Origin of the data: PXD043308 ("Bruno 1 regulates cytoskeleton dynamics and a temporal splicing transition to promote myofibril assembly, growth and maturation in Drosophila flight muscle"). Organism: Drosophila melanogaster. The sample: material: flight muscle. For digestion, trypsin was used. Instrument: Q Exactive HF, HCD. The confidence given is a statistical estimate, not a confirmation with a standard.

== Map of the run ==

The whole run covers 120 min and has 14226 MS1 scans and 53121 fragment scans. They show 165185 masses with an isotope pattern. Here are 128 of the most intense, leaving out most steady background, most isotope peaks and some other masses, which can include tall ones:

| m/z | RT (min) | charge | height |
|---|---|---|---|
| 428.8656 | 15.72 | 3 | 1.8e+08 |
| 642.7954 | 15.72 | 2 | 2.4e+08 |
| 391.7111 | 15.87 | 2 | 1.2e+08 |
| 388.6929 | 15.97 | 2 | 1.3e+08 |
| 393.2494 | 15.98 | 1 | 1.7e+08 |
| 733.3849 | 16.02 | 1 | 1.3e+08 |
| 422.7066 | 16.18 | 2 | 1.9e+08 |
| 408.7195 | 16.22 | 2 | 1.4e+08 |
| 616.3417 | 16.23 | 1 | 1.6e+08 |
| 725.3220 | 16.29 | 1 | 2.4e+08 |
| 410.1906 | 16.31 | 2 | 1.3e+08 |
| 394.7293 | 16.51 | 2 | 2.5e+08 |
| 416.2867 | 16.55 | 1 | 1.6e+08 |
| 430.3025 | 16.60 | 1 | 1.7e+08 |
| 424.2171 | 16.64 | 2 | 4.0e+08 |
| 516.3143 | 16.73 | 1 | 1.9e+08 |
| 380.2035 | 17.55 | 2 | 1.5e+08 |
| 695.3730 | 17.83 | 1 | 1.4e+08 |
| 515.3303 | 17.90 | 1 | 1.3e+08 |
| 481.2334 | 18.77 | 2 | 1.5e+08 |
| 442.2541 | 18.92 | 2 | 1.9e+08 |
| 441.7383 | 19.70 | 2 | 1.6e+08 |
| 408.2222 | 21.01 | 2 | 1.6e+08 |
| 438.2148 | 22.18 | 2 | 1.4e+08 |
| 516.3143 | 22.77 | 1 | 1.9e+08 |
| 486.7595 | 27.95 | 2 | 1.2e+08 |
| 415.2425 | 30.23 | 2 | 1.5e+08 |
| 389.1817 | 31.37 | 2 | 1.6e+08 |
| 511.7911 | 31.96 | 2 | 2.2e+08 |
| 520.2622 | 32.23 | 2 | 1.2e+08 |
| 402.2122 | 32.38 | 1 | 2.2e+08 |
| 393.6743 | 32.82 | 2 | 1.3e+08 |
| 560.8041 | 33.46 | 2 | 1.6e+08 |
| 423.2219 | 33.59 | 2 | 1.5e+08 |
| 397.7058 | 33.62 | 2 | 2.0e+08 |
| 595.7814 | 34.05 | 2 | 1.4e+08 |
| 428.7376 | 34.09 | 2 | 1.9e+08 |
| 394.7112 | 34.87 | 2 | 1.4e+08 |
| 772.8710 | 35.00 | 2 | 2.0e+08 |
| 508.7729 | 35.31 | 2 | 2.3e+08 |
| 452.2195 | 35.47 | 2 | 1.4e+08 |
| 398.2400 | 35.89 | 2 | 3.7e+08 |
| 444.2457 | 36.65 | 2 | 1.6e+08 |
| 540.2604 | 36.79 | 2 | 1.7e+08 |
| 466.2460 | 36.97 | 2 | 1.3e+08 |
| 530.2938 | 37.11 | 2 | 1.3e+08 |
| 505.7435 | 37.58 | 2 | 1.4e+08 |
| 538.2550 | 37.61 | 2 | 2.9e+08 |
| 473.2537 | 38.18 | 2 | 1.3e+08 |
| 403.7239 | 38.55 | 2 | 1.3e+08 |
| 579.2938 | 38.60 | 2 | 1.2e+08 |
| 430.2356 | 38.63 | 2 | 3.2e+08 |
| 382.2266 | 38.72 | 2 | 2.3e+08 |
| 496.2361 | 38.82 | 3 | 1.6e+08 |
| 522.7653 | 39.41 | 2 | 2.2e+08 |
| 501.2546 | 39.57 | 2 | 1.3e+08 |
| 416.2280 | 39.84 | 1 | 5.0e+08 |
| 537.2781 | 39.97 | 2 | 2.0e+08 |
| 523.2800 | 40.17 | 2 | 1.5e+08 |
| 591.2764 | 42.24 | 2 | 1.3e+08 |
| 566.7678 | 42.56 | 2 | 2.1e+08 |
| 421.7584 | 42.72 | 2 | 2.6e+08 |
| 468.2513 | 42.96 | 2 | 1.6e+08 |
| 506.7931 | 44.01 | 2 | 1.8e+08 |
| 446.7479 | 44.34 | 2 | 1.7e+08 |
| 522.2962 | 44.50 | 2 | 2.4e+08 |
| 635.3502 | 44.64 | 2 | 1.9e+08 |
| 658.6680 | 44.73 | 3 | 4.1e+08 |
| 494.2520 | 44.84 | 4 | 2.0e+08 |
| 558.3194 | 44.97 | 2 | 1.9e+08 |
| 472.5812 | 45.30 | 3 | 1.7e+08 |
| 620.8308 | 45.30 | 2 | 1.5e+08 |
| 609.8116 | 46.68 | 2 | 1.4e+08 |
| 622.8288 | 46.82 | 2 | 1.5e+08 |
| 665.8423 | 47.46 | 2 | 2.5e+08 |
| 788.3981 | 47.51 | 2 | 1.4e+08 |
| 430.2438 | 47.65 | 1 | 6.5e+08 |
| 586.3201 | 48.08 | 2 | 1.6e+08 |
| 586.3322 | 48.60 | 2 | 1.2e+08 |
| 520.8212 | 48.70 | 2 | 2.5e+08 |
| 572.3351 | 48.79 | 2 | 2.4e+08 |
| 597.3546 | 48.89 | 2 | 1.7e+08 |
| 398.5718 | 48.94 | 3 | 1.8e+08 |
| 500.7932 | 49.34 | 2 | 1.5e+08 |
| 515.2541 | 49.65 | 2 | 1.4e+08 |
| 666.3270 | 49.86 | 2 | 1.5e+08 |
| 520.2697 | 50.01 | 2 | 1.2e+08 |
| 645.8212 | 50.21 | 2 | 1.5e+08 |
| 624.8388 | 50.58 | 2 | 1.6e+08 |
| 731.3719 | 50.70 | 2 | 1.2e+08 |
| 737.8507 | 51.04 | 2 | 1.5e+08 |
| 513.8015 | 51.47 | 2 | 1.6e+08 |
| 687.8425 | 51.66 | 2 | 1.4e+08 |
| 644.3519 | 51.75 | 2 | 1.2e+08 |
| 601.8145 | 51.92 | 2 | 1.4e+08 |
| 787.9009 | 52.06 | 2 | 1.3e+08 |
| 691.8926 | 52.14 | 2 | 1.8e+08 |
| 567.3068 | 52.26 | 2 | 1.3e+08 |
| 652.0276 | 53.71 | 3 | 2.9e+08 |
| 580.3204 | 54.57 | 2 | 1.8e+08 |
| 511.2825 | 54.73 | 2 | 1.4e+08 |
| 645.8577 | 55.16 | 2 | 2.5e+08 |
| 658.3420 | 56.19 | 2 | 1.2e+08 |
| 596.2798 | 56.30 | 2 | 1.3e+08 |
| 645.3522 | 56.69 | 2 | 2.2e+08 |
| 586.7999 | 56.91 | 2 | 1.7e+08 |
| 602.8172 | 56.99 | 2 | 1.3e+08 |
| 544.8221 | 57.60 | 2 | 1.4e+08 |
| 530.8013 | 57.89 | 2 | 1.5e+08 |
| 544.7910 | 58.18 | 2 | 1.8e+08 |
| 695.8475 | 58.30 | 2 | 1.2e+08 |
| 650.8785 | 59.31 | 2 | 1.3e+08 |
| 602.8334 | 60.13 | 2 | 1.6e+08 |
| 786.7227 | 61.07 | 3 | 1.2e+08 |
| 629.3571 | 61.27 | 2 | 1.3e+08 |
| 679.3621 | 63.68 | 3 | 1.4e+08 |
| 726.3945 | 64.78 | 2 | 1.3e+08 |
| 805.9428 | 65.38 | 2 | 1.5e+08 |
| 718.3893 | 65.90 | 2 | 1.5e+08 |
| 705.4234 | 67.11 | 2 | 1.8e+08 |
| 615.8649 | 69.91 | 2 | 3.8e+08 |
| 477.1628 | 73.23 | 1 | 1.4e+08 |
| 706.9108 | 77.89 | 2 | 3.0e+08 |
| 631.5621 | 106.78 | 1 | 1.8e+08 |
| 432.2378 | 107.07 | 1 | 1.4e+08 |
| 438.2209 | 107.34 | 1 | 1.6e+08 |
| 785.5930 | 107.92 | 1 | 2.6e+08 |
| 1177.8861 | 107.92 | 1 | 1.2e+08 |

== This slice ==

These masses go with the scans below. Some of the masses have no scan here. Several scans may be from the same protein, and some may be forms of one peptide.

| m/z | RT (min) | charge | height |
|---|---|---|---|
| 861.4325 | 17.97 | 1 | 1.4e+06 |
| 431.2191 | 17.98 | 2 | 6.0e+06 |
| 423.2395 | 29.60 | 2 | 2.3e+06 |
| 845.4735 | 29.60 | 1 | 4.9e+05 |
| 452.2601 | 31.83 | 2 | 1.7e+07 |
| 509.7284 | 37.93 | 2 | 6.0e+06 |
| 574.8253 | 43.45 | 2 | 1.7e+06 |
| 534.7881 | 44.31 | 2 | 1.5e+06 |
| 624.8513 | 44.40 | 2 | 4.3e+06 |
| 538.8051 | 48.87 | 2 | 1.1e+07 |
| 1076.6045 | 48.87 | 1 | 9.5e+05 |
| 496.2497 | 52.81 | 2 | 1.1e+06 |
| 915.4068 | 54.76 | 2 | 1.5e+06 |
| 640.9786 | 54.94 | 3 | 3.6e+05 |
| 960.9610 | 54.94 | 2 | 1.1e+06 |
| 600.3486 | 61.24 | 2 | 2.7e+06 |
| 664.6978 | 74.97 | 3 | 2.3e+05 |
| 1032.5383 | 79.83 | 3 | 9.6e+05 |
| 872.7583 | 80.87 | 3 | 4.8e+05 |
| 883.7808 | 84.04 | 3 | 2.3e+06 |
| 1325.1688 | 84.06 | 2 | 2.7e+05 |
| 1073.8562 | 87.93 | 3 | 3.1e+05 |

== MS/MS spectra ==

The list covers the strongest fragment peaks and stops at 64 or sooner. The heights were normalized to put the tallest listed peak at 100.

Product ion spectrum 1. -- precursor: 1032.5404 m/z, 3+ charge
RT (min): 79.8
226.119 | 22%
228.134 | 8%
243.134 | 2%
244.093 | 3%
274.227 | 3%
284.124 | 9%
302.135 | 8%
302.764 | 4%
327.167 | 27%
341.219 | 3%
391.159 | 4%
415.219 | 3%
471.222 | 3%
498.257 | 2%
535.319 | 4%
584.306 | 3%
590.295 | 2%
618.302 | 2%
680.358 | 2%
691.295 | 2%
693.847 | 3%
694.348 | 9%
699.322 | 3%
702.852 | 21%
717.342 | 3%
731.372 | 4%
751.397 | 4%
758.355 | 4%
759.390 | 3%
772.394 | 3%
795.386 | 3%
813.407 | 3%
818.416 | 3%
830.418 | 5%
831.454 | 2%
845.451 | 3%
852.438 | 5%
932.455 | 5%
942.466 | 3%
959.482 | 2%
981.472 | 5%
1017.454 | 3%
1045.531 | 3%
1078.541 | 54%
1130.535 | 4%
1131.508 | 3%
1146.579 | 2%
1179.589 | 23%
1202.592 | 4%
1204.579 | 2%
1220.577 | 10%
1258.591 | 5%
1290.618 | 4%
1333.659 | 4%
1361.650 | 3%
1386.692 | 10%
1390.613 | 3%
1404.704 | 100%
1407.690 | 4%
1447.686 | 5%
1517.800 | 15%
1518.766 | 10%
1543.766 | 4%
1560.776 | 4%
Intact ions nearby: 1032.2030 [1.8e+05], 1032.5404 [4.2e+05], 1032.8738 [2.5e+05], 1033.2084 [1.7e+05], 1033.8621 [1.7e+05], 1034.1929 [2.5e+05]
Assigned peaks: no assignments
Peptide: no reliable match

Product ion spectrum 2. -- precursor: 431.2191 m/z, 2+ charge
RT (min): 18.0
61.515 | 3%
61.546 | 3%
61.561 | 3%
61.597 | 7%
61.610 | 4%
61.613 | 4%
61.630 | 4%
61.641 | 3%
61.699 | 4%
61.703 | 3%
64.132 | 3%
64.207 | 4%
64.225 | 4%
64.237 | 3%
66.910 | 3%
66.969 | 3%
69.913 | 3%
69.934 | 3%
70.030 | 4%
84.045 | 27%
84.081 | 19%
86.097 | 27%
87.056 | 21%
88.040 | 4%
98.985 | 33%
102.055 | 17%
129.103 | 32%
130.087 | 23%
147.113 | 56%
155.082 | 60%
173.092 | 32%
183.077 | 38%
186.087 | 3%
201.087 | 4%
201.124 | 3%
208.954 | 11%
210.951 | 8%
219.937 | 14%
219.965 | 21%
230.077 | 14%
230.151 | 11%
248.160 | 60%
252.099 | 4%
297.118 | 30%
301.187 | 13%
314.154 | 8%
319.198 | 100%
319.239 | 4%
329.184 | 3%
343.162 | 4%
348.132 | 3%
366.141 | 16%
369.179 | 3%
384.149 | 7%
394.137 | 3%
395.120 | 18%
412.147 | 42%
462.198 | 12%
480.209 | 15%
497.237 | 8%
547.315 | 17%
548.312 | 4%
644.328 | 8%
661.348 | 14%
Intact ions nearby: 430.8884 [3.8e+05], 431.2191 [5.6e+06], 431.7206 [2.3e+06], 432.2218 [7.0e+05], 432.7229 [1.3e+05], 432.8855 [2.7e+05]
Assigned peaks: 147.11 = y1, 248.16 = y2, 319.20 = y3, 661.35 = y6, 201.09 = b2, 129.10 = y1-H2O, 130.09 = y1-NH3, 230.15 = y2-H2O, 301.19 = y3-H2O, 644.33 = y6-NH3, 183.08 = b2-H2O, 297.12 = b3-H2O, 412.15 = b4-H2O, 102.06 = a1, 173.09 = a2, 186.09 = internal AN, 230.08 = internal ND, 343.16 = internal NDI, 84.05 = imm E-H2O, 84.08 = imm K-NH3, 86.10 = imm L/I, 87.06 = imm N, 88.04 = imm D
Peptide: EANDIATK
Estimated confidence: probable, 85%
From: Succinate--CoA ligase [ADP-forming] subunit beta, mitochondrial (ScsbetaA, Q9VHJ8)

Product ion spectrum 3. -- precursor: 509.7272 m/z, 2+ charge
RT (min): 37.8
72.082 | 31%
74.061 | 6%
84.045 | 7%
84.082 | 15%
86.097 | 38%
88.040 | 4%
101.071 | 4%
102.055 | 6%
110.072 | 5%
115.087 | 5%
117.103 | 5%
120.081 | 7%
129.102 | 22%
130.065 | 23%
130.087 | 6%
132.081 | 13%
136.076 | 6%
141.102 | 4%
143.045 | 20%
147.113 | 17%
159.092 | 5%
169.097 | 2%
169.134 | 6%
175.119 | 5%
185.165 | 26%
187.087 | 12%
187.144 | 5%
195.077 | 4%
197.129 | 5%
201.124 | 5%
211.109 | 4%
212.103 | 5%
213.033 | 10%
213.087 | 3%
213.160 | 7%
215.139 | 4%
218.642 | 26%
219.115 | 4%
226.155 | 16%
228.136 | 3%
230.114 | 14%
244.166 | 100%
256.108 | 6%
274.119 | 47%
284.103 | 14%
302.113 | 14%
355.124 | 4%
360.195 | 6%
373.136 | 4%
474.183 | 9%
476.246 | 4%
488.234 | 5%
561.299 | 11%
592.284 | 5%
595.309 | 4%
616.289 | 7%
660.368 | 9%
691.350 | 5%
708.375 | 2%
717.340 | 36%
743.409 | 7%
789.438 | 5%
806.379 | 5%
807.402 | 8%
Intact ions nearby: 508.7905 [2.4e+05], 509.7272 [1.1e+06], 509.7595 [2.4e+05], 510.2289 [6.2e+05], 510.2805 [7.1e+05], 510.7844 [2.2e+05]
Assigned peaks: 147.11 = y1, 244.17 = y2, 488.23 = y4, 616.29 = y5, 717.34 = y6, 302.11 = b2, 129.10 = y1-H2O, 130.09 = y1-NH3, 226.16 = y2-H2O, 284.10 = b2-H2O, 88.04 = a1, 274.12 = a2, 355.12 = internal QED-H2O, 373.14 = internal QED, 474.18 = internal TQED, 74.06 = imm T, 84.05 = imm E-H2O, 84.08 = imm K-NH3, 101.07 = imm Q, 102.06 = imm E, 159.09 = imm W
Peptide: DWTQEDPK
Estimated confidence: confident, 99%
From: Succinate--CoA ligase [ADP-forming] subunit beta, mitochondrial (ScsbetaA, Q9VHJ8)

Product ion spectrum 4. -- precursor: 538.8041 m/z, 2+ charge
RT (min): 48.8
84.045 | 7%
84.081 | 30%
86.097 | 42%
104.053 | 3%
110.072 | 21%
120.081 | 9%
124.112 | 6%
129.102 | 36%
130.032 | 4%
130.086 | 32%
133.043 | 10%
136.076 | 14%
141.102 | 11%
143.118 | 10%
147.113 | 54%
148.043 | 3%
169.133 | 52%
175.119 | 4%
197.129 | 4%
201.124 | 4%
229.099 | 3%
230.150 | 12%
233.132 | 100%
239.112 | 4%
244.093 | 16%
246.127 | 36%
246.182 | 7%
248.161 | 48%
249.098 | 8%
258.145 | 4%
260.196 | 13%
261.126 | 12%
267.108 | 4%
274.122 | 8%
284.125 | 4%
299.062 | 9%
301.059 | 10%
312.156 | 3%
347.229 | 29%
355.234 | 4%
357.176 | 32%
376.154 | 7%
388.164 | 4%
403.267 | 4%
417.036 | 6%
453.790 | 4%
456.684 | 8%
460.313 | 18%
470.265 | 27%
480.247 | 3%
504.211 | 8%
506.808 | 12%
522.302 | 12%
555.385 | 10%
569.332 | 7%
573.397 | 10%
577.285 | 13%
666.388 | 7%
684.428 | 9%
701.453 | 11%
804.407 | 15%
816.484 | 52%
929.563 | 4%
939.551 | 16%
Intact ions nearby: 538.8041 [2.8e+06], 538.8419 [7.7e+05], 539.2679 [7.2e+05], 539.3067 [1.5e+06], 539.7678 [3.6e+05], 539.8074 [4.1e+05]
Assigned peaks: 147.11 = y1, 248.16 = y2, 347.23 = y3, 460.31 = y4, 573.40 = y5, 701.45 = y6, 816.48 = y7, 929.56 = y8, 261.13 = b2, 376.15 = b3, 504.21 = b4, 129.10 = y1-H2O, 130.09 = y1-NH3, 230.15 = y2-H2O, 555.39 = y5-H2O, 684.43 = y6-NH3, 197.13 = b2-CH4SO, 312.16 = b3-CH4SO, 233.13 = a2, 506.81 = p-CH4SO 2+, 201.12 = internal VT, 244.09 = internal DQ, 355.23 = internal QLL, 357.18 = internal IDQ, 84.05 = imm Q-NH3, 84.08 = imm K-NH3, 86.10 = imm L/I, 104.05 = imm M
Peptide: M(ox)IDQLLVTK
Estimated confidence: confident, 99%
From: Succinate--CoA ligase [ADP-forming] subunit beta, mitochondrial (ScsbetaA, Q9VHJ8)

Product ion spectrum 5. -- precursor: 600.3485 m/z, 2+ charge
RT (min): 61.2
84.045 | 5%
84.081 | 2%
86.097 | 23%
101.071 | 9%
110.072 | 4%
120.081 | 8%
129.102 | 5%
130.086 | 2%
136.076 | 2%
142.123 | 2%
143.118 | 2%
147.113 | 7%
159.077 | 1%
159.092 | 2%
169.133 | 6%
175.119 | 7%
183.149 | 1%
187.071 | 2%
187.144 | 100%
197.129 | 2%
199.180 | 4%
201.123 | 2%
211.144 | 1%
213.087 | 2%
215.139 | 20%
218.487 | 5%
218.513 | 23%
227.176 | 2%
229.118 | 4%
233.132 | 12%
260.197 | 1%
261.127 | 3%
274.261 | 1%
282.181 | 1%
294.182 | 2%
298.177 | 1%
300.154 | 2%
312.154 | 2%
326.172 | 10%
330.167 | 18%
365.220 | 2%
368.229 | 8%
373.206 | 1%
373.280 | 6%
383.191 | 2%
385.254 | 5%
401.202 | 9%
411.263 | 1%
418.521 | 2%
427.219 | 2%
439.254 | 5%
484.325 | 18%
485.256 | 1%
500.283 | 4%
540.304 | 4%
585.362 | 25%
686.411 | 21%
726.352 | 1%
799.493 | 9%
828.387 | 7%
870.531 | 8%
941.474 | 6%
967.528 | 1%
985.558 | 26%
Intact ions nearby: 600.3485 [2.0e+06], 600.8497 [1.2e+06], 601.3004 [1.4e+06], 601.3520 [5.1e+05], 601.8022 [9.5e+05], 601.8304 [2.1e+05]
Assigned peaks: 147.11 = y1, 260.20 = y2, 373.28 = y3, 585.36 = y5, 686.41 = y6, 799.49 = y7, 870.53 = y8, 985.56 = y9, 215.14 = b2, 330.17 = b3, 401.20 = b4, 129.10 = y1-H2O, 130.09 = y1-NH3, 197.13 = b2-H2O, 312.15 = b3-H2O, 383.19 = b4-H2O, 187.14 = a2, 373.21 = a4, 159.08 = internal DA-CO, 187.07 = internal DA, 199.18 = internal LL-CO, 201.12 = internal LD-CO, 213.09 = internal PD, 227.18 = internal LL, 229.12 = internal LD, 300.15 = internal LDA, 326.17 = internal PDL, 427.22 = internal ITPD, 439.25 = internal PDLL, 84.08 = imm K-NH3, 86.10 = imm L/I
Peptide: TLDAITPDLLK
Estimated confidence: confident, 99%
From: Fatty acyl-CoA reductase (CG30427-RC, D9PTW2)

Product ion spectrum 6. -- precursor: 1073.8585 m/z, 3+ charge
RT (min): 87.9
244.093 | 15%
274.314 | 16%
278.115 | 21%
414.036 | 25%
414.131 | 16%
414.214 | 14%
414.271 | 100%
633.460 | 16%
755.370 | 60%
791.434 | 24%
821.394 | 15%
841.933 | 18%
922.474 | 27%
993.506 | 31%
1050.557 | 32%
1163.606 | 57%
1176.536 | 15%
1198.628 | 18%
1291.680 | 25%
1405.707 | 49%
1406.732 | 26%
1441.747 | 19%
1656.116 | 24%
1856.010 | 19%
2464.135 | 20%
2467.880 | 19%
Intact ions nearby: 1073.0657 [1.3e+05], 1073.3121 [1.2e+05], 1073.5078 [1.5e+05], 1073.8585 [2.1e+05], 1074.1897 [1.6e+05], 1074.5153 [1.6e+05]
Assigned peaks: 791.43 = y7, 922.47 = y8, 993.51 = y9, 1163.61 = y11, 1291.68 = y13, 1405.71 = y14, 278.12 = b2
Peptide: YNLNYIALDGTIGC(cam)M(ox)VNGAGLAMATMDIIK
Estimated confidence: possible, 60%
From: Succinate--CoA ligase [ADP-forming] subunit beta, mitochondrial (ScsbetaA, Q9VHJ8), if the peptide is right

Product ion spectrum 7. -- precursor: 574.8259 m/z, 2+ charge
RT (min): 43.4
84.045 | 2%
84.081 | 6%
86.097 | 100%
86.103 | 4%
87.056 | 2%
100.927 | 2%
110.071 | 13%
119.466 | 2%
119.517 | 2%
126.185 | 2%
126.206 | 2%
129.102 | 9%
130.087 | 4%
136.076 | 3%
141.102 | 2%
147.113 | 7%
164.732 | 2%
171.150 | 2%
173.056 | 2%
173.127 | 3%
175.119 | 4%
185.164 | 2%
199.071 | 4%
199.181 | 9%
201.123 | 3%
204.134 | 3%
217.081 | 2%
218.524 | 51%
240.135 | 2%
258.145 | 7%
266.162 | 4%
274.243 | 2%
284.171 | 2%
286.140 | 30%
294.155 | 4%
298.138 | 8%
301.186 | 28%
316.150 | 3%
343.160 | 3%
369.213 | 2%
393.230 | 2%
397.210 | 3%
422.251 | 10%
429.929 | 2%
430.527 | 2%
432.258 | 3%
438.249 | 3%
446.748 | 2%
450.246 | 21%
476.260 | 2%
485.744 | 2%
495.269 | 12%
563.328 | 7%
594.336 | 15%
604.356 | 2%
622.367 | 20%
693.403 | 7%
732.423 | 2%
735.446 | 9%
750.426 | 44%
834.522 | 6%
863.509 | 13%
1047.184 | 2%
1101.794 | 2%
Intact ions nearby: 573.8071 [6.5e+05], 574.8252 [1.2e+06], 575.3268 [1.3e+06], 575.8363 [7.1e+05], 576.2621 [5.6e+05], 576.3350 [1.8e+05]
Assigned peaks: 147.11 = y1, 204.13 = y2, 301.19 = y3, 438.25 = y4, 495.27 = y5, 594.34 = y6, 693.40 = y7, 750.43 = y8, 863.51 = y9, 432.26 = y9 2+, 173.06 = b2, 286.14 = b3, 129.10 = y1-H2O, 130.09 = y1-NH3, 258.15 = a3, 294.16 = internal VGH, 84.08 = imm K-NH3, 86.10 = imm L/I, 110.07 = imm H
Peptide: GDIIGVVGHPGK
Estimated confidence: confident, 99%
From: Lysine--tRNA ligase (Aats-lys-RC, G7H7Z0)

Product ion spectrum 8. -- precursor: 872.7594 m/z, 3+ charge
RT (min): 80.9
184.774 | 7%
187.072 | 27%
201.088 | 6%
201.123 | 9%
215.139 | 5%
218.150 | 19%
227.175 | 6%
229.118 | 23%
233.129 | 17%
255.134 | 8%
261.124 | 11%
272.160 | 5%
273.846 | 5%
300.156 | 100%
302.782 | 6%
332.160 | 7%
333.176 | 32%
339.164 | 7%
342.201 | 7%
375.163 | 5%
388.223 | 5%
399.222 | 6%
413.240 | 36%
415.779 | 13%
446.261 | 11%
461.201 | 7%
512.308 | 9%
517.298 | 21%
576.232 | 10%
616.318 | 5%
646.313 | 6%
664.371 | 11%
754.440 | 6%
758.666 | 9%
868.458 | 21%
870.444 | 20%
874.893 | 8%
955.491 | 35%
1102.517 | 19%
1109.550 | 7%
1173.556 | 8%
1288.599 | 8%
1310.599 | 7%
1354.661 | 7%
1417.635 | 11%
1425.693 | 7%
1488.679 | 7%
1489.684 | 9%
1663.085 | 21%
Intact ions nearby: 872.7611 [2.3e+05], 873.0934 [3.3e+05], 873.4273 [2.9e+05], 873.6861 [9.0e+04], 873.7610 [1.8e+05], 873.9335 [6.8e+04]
Assigned peaks: 218.15 = y2, 333.18 = y3, 446.26 = y4, 517.30 = y5, 664.37 = y6, 868.46 = y8, 955.49 = y9, 1102.52 = y10, 1173.56 = y11, 1288.60 = y12, 1417.64 = y13, 1488.68 = y14, 874.89 = y16 2+, 187.07 = b2, 300.16 = b3, 413.24 = b4, 512.31 = b5, 754.44 = b7, 201.12 = y2-NH3, 1425.69 = b13-H2O, 272.16 = a3, 201.09 = internal AE, 227.18 = internal LL, 229.12 = internal VE, 233.13 = internal PY-CO, 261.12 = internal PY, 332.16 = internal PYA, 342.20 = internal LVE, 461.20 = internal PYAE, 576.23 = internal PYAED, 1489.68 = y14 M+1
Peptide: DALLVEINPYAEDAM(ox)SGFFALDAK
Estimated confidence: confident, 99%
From: Succinate--CoA ligase [ADP-forming] subunit beta, mitochondrial (ScsbetaA, Q9VHJ8)

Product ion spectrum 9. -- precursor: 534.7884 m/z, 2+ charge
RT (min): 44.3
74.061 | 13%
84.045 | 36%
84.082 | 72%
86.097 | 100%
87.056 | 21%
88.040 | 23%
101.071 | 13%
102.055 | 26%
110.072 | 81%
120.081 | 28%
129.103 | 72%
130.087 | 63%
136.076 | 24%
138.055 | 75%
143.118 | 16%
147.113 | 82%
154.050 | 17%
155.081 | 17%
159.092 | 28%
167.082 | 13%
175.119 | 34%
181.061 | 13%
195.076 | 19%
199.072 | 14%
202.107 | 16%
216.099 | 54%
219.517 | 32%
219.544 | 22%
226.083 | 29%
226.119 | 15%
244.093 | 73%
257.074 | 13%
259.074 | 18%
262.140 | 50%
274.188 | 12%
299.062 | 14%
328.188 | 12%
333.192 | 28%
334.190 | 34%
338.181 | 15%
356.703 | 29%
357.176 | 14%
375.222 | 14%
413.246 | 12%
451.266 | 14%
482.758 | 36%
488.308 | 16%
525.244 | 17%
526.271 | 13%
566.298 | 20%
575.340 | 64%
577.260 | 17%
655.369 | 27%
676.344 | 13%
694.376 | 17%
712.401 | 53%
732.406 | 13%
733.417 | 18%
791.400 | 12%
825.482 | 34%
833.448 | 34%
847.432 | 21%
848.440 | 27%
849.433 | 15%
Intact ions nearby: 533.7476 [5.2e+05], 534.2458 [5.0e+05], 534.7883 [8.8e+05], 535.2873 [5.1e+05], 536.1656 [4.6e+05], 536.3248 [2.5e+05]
Assigned peaks: 147.11 = y1, 262.14 = y2, 375.22 = y3, 488.31 = y4, 575.34 = y5, 712.40 = y6, 356.70 = y6 2+, 825.48 = y7, 413.25 = y7 2+, 244.09 = b2, 357.18 = b3, 129.10 = y1-H2O, 130.09 = y1-NH3, 226.08 = b2-H2O, 676.34 = b6-H2O, 87.06 = a1, 216.10 = a2, 526.27 = p-NH3 2+, 338.18 = internal LHS, 451.27 = internal LHSL, 84.05 = imm E-H2O, 84.08 = imm K-NH3, 86.10 = imm L/I, 88.04 = imm D, 102.06 = imm E, 110.07 = imm H
Peptide: NELHSLLDK
Estimated confidence: confident, 99%
From: ADP-ribosylation factor-like protein 8 (Arl8, Q9VHV5)

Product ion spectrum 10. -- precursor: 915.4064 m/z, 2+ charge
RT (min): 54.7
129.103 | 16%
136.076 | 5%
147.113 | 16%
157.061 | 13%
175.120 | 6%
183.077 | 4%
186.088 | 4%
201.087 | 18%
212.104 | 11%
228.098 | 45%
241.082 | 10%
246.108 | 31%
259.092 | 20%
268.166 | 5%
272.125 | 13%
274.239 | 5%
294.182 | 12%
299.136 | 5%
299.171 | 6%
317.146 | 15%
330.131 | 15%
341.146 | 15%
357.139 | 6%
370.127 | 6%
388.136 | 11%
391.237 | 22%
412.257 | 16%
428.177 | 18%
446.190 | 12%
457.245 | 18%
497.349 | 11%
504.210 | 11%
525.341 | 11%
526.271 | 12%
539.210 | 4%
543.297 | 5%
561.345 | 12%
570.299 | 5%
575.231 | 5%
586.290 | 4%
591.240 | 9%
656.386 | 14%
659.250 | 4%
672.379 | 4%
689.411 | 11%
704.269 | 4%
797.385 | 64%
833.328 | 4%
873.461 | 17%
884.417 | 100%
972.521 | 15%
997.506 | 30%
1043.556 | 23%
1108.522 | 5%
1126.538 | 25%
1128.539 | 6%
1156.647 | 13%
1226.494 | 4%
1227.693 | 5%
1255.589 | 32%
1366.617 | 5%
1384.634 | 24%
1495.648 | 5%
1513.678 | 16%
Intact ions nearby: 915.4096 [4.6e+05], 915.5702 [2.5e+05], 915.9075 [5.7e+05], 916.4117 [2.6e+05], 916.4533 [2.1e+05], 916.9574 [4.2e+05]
Assigned peaks: 147.11 = y1, 294.18 = y2, 457.25 = y3, 586.29 = y4, 797.39 = y6, 884.42 = y7, 997.51 = y8, 1126.54 = y9, 1255.59 = y10, 1384.63 = y11, 1513.68 = y12, 246.11 = b3, 317.15 = b4, 446.19 = b5, 575.23 = b6, 704.27 = b7, 833.33 = b8, 129.10 = y1-H2O, 1108.52 = y9-H2O, 1366.62 = y11-H2O, 1495.65 = y12-H2O, 157.06 = b2-H2O, 228.10 = b3-H2O, 299.14 = b4-H2O, 428.18 = b5-H2O, 183.08 = internal AE-H2O, 201.09 = internal AE, 212.10 = internal PN, 241.08 = internal EE-H2O, 259.09 = internal EE, 272.13 = internal AAE, 330.13 = internal AEE, 341.15 = internal PNE, 370.13 = internal EEE-H2O, 388.14 = internal EEE, 504.21 = internal PNEY, 136.08 = imm Y
Peptide: SSAAEEEEISPNEYFK
Estimated confidence: confident, 99%
From: Lysine--tRNA ligase (Aats-lys-RC, G7H7Z0)

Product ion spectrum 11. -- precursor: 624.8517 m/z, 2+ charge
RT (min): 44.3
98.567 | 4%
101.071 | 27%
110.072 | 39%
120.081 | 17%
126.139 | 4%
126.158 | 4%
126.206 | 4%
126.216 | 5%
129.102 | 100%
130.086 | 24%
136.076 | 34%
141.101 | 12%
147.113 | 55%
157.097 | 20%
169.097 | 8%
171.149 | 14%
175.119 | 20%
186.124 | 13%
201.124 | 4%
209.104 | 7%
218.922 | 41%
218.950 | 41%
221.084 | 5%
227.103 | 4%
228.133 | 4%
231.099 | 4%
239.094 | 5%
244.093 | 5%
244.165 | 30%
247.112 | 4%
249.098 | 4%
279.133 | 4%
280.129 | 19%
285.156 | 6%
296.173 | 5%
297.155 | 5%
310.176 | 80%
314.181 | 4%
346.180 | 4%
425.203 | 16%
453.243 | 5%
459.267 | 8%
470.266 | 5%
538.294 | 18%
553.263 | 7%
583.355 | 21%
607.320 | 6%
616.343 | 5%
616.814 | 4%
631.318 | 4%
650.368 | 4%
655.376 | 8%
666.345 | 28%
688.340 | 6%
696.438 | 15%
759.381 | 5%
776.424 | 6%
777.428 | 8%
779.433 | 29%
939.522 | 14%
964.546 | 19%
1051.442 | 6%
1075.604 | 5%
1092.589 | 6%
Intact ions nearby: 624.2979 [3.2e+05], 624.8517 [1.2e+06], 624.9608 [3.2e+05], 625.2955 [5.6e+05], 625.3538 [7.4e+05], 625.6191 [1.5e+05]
Assigned peaks: 175.12 = y1, 553.26 = y4, 666.35 = y5, 779.43 = y6, 1092.59 = y9, 470.27 = b4, 583.36 = b5, 696.44 = b6, 538.29 = y9-NH3 2+, 453.24 = b4-NH3, 616.34 = p-NH3 2+, 136.08 = imm Y
Peptide: RAIELINTYR
Estimated confidence: possible, 40%
From: Flap endonuclease 1 (Fen1, Q7K7A9), if the peptide is right

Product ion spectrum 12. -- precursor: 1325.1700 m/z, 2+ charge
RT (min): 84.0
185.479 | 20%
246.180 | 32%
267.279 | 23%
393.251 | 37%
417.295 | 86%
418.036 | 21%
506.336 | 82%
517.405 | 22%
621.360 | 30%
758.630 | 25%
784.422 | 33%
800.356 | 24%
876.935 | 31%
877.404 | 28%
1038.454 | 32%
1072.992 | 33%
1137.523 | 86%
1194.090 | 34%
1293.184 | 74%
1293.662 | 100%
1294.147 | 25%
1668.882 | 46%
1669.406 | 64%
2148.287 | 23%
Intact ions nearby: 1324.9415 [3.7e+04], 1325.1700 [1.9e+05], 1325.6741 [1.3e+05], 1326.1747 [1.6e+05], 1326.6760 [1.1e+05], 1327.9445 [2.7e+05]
Assigned peaks: 246.18 = y2, 393.25 = y3, 506.34 = y4, 621.36 = y5, 784.42 = y6, 800.36 = b9, 1038.45 = b11, 1137.52 = b12
Peptide: VGLGGDGEDTHVQM(ox)LLNLYDLFVK
Estimated confidence: probable, 90%
From: Succinate--CoA ligase [ADP-forming] subunit beta, mitochondrial (ScsbetaA, Q9VHJ8)

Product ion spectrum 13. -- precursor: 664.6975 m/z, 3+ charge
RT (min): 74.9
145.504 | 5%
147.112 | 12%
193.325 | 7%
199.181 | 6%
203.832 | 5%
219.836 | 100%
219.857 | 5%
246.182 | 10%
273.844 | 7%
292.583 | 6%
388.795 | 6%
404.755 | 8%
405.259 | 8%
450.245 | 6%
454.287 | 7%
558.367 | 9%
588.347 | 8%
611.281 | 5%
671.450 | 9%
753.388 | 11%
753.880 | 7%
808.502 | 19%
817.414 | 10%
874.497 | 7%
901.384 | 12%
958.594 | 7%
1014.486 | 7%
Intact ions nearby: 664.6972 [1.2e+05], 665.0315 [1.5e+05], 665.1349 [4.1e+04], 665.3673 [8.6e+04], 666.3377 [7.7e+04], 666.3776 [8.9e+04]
Assigned peaks: 147.11 = y1, 246.18 = y2, 558.37 = y5, 671.45 = y6, 808.50 = y7, 404.76 = y7 2+, 454.29 = y8 2+, 901.38 = b8, 1014.49 = b9, 753.39 = b14 2+, 817.41 = b15 2+, 450.25 = internal HLAQ, 405.26 = y7 2+ M+1
Peptide: DDLDK(cam)AADLAVHLAQIVK
Estimated confidence: possible, 50%
Runners-up: (cam)-DDLDKAADLAVHLAQIVK - unlikely, 15%
The peaks do not settle the modification site.
From: Succinate--CoA ligase [ADP-forming] subunit beta, mitochondrial (ScsbetaA, Q9VHJ8), if the peptide is right

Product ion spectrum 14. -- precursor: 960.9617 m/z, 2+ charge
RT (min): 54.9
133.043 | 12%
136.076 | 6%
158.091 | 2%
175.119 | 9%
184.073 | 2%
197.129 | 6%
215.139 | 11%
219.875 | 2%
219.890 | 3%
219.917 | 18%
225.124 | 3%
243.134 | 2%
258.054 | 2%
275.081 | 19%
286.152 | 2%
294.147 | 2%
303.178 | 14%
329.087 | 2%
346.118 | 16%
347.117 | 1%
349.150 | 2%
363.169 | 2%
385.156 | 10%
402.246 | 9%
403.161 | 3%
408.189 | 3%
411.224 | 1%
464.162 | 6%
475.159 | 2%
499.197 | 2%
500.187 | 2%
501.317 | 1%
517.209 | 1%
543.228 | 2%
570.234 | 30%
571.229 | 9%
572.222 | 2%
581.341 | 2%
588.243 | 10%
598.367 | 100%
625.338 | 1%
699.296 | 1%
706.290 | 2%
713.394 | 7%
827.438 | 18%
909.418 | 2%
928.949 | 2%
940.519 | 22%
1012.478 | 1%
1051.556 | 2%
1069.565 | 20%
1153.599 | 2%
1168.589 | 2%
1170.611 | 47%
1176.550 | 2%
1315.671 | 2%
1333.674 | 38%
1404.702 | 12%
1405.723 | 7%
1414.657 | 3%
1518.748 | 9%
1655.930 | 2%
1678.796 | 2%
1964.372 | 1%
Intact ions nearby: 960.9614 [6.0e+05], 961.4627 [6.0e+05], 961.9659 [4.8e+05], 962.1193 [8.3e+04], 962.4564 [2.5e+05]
Assigned peaks: 175.12 = y1, 303.18 = y2, 402.25 = y3, 501.32 = y4, 598.37 = y5, 713.39 = y6, 827.44 = y7, 940.52 = y8, 1069.57 = y9, 1170.61 = y10, 1333.67 = y11, 1404.70 = y12, 1518.75 = y13, 1678.80 = y14, 243.13 = b2, 403.16 = b3, 517.21 = b4, 588.24 = b5, 158.09 = y1-NH3, 286.15 = y2-NH3, 581.34 = y5-NH3, 1051.56 = y9-H2O, 1315.67 = y11-H2O, 225.12 = b2-H2O, 385.16 = b3-H2O, 499.20 = b4-H2O, 570.23 = b5-H2O, 215.14 = a2, 197.13 = internal PV, 275.08 = internal C(cam)N, 346.12 = internal C(cam)NA, 349.15 = internal NAY, 411.22 = internal DPVV, 133.04 = imm C(cam), 136.08 = imm Y
Peptide: EIC(cam)NAYTELNDPVVQR
Estimated confidence: confident, 99%
From: Lysine--tRNA ligase (Aats-lys-RC, G7H7Z0)

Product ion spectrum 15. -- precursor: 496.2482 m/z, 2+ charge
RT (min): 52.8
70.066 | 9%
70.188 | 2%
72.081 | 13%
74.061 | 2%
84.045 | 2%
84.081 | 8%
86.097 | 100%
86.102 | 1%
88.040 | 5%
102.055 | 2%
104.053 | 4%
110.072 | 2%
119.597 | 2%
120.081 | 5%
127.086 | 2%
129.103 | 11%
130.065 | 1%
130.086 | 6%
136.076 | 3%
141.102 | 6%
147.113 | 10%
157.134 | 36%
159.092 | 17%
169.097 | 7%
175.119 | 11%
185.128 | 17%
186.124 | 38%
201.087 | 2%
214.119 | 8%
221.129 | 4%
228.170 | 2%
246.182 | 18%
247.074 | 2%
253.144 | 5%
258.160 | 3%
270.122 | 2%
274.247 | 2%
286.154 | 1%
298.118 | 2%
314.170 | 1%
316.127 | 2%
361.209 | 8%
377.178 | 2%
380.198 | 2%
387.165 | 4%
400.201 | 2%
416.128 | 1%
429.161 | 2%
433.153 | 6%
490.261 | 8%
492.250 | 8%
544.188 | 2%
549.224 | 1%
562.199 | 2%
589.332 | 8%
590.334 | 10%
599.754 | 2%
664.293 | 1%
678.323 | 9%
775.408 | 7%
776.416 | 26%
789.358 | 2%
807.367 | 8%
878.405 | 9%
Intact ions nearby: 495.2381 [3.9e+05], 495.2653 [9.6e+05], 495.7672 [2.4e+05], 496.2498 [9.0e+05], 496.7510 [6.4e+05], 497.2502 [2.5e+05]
Assigned peaks: 147.11 = y1, 246.18 = y2, 361.21 = y3, 492.25 = y4, 678.32 = y5, 807.37 = y6, 878.41 = y7, 185.13 = b2, 314.17 = b3, 129.10 = y1-H2O, 130.09 = y1-NH3, 228.17 = y2-H2O, 789.36 = y6-H2O, 157.13 = a2, 201.09 = internal AE, 247.07 = internal MD, 298.12 = internal EW-H2O, 316.13 = internal EW, 387.17 = internal AEW, 433.15 = internal WMD, 562.20 = internal EWMD, 72.08 = imm V, 84.05 = imm E-H2O, 84.08 = imm K-NH3, 86.10 = imm L/I, 88.04 = imm D, 102.06 = imm E, 104.05 = imm M, 159.09 = imm W
Peptide: LAEWMDVK
Estimated confidence: confident, 99%
From: Fatty acyl-CoA reductase (CG30427-RC, D9PTW2)

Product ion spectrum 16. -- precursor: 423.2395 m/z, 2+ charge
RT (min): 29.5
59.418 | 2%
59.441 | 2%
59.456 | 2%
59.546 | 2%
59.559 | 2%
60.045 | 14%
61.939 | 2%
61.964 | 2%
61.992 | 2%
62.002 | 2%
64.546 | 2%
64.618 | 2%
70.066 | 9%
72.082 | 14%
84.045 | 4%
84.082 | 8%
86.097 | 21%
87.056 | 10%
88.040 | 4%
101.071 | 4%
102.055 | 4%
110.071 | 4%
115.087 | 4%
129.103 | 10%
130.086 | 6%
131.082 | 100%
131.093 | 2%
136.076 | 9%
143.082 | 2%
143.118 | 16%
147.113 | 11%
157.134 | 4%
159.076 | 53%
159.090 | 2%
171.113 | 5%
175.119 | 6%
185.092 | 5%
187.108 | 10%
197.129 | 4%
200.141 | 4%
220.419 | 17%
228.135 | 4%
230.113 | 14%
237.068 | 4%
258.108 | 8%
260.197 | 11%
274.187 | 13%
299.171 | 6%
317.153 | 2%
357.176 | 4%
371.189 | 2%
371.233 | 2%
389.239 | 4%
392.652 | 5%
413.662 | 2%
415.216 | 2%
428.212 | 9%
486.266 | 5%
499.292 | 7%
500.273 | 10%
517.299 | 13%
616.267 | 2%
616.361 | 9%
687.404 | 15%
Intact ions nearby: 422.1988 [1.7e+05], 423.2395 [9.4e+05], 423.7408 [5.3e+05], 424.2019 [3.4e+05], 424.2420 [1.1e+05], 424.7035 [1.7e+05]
Assigned peaks: 147.11 = y1, 260.20 = y2, 389.24 = y3, 517.30 = y4, 616.36 = y5, 687.40 = y6, 159.08 = b2, 230.11 = b3, 129.10 = y1-H2O, 130.09 = y1-NH3, 371.23 = y3-H2O, 499.29 = y4-H2O, 500.27 = y4-NH3, 60.05 = a1, 131.08 = a2, 115.09 = internal AA-CO, 143.08 = internal AA, 143.12 = internal AV-CO, 171.11 = internal AV, 200.14 = internal VQ-CO, 228.14 = internal VQ, 258.11 = internal QE, 299.17 = internal AVQ, 357.18 = internal VQE, 428.21 = internal AVQE, 72.08 = imm V, 84.05 = imm E-H2O, 84.08 = imm K-NH3, 86.10 = imm L/I, 101.07 = imm Q, 102.06 = imm E
Peptide: SAAVQELK
Estimated confidence: confident, 99%
From: Lysine--tRNA ligase (Aats-lys-RC, G7H7Z0)

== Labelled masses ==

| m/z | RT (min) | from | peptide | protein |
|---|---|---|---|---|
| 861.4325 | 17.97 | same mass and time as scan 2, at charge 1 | EANDIATK | ScsbetaA |
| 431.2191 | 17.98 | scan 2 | EANDIATK | ScsbetaA |
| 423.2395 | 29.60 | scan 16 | SAAVQELK | Aats-lys-RC |
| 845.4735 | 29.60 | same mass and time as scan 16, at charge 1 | SAAVQELK | Aats-lys-RC |
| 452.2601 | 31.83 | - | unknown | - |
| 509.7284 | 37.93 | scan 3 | DWTQEDPK | ScsbetaA |
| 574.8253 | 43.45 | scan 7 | GDIIGVVGHPGK | Aats-lys-RC |
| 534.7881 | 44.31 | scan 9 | NELHSLLDK | Arl8 |
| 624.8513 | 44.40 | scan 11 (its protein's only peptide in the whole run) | RAIELINTYR (only a guess) | Fen1, if the peptide is right (rests on one peptide) |
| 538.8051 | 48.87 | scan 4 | M(ox)IDQLLVTK | ScsbetaA |
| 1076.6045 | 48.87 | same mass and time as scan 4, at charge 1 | M(ox)IDQLLVTK | ScsbetaA |
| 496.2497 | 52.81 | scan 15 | LAEWMDVK | Fatty acyl-CoA reductase (D9PTW2) |
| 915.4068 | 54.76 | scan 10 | SSAAEEEEISPNEYFK | Aats-lys-RC |
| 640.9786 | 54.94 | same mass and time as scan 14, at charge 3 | EIC(cam)NAYTELNDPVVQR | Aats-lys-RC |
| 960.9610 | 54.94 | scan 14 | EIC(cam)NAYTELNDPVVQR | Aats-lys-RC |
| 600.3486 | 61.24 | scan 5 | TLDAITPDLLK | Fatty acyl-CoA reductase (D9PTW2) |
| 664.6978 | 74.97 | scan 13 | DDLDK(cam)AADLAVHLAQIVK (uncertain) | ScsbetaA, if the peptide is right |
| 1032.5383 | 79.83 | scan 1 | unknown | - |
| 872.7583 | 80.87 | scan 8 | DALLVEINPYAEDAM(ox)SGFFALDAK | ScsbetaA |
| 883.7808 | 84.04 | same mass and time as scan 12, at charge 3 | VGLGGDGEDTHVQM(ox)LLNLYDLFVK | ScsbetaA |
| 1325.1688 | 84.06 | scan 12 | VGLGGDGEDTHVQM(ox)LLNLYDLFVK | ScsbetaA |
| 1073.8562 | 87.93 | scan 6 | YNLNYIALDGTIGC(cam)M(ox)VNGAGLAMATMDIIK (uncertain) | ScsbetaA, if the peptide is right |

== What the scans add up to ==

- Scans 2, 3, 4, 8 and 12: 5 peptides of Succinate--CoA ligase [ADP-forming] subunit beta, mitochondrial (ScsbetaA, Q9VHJ8). These scans cover residues 67-74, 120-128, 211-234, 236-259 and 278-285 of its 502 residues. Scans 6 and 13 may belong here too.
- Scans 5 and 15: 2 peptides of Fatty acyl-CoA reductase (CG30427-RC, D9PTW2). These scans cover residues 184-202 of its 506 residues.
- Scans 7, 10, 14 and 16: 4 peptides of Lysine--tRNA ligase (Aats-lys-RC, G7H7Z0). These scans cover residues 77-92, 95-102, 195-206 and 510-525 of its 607 residues.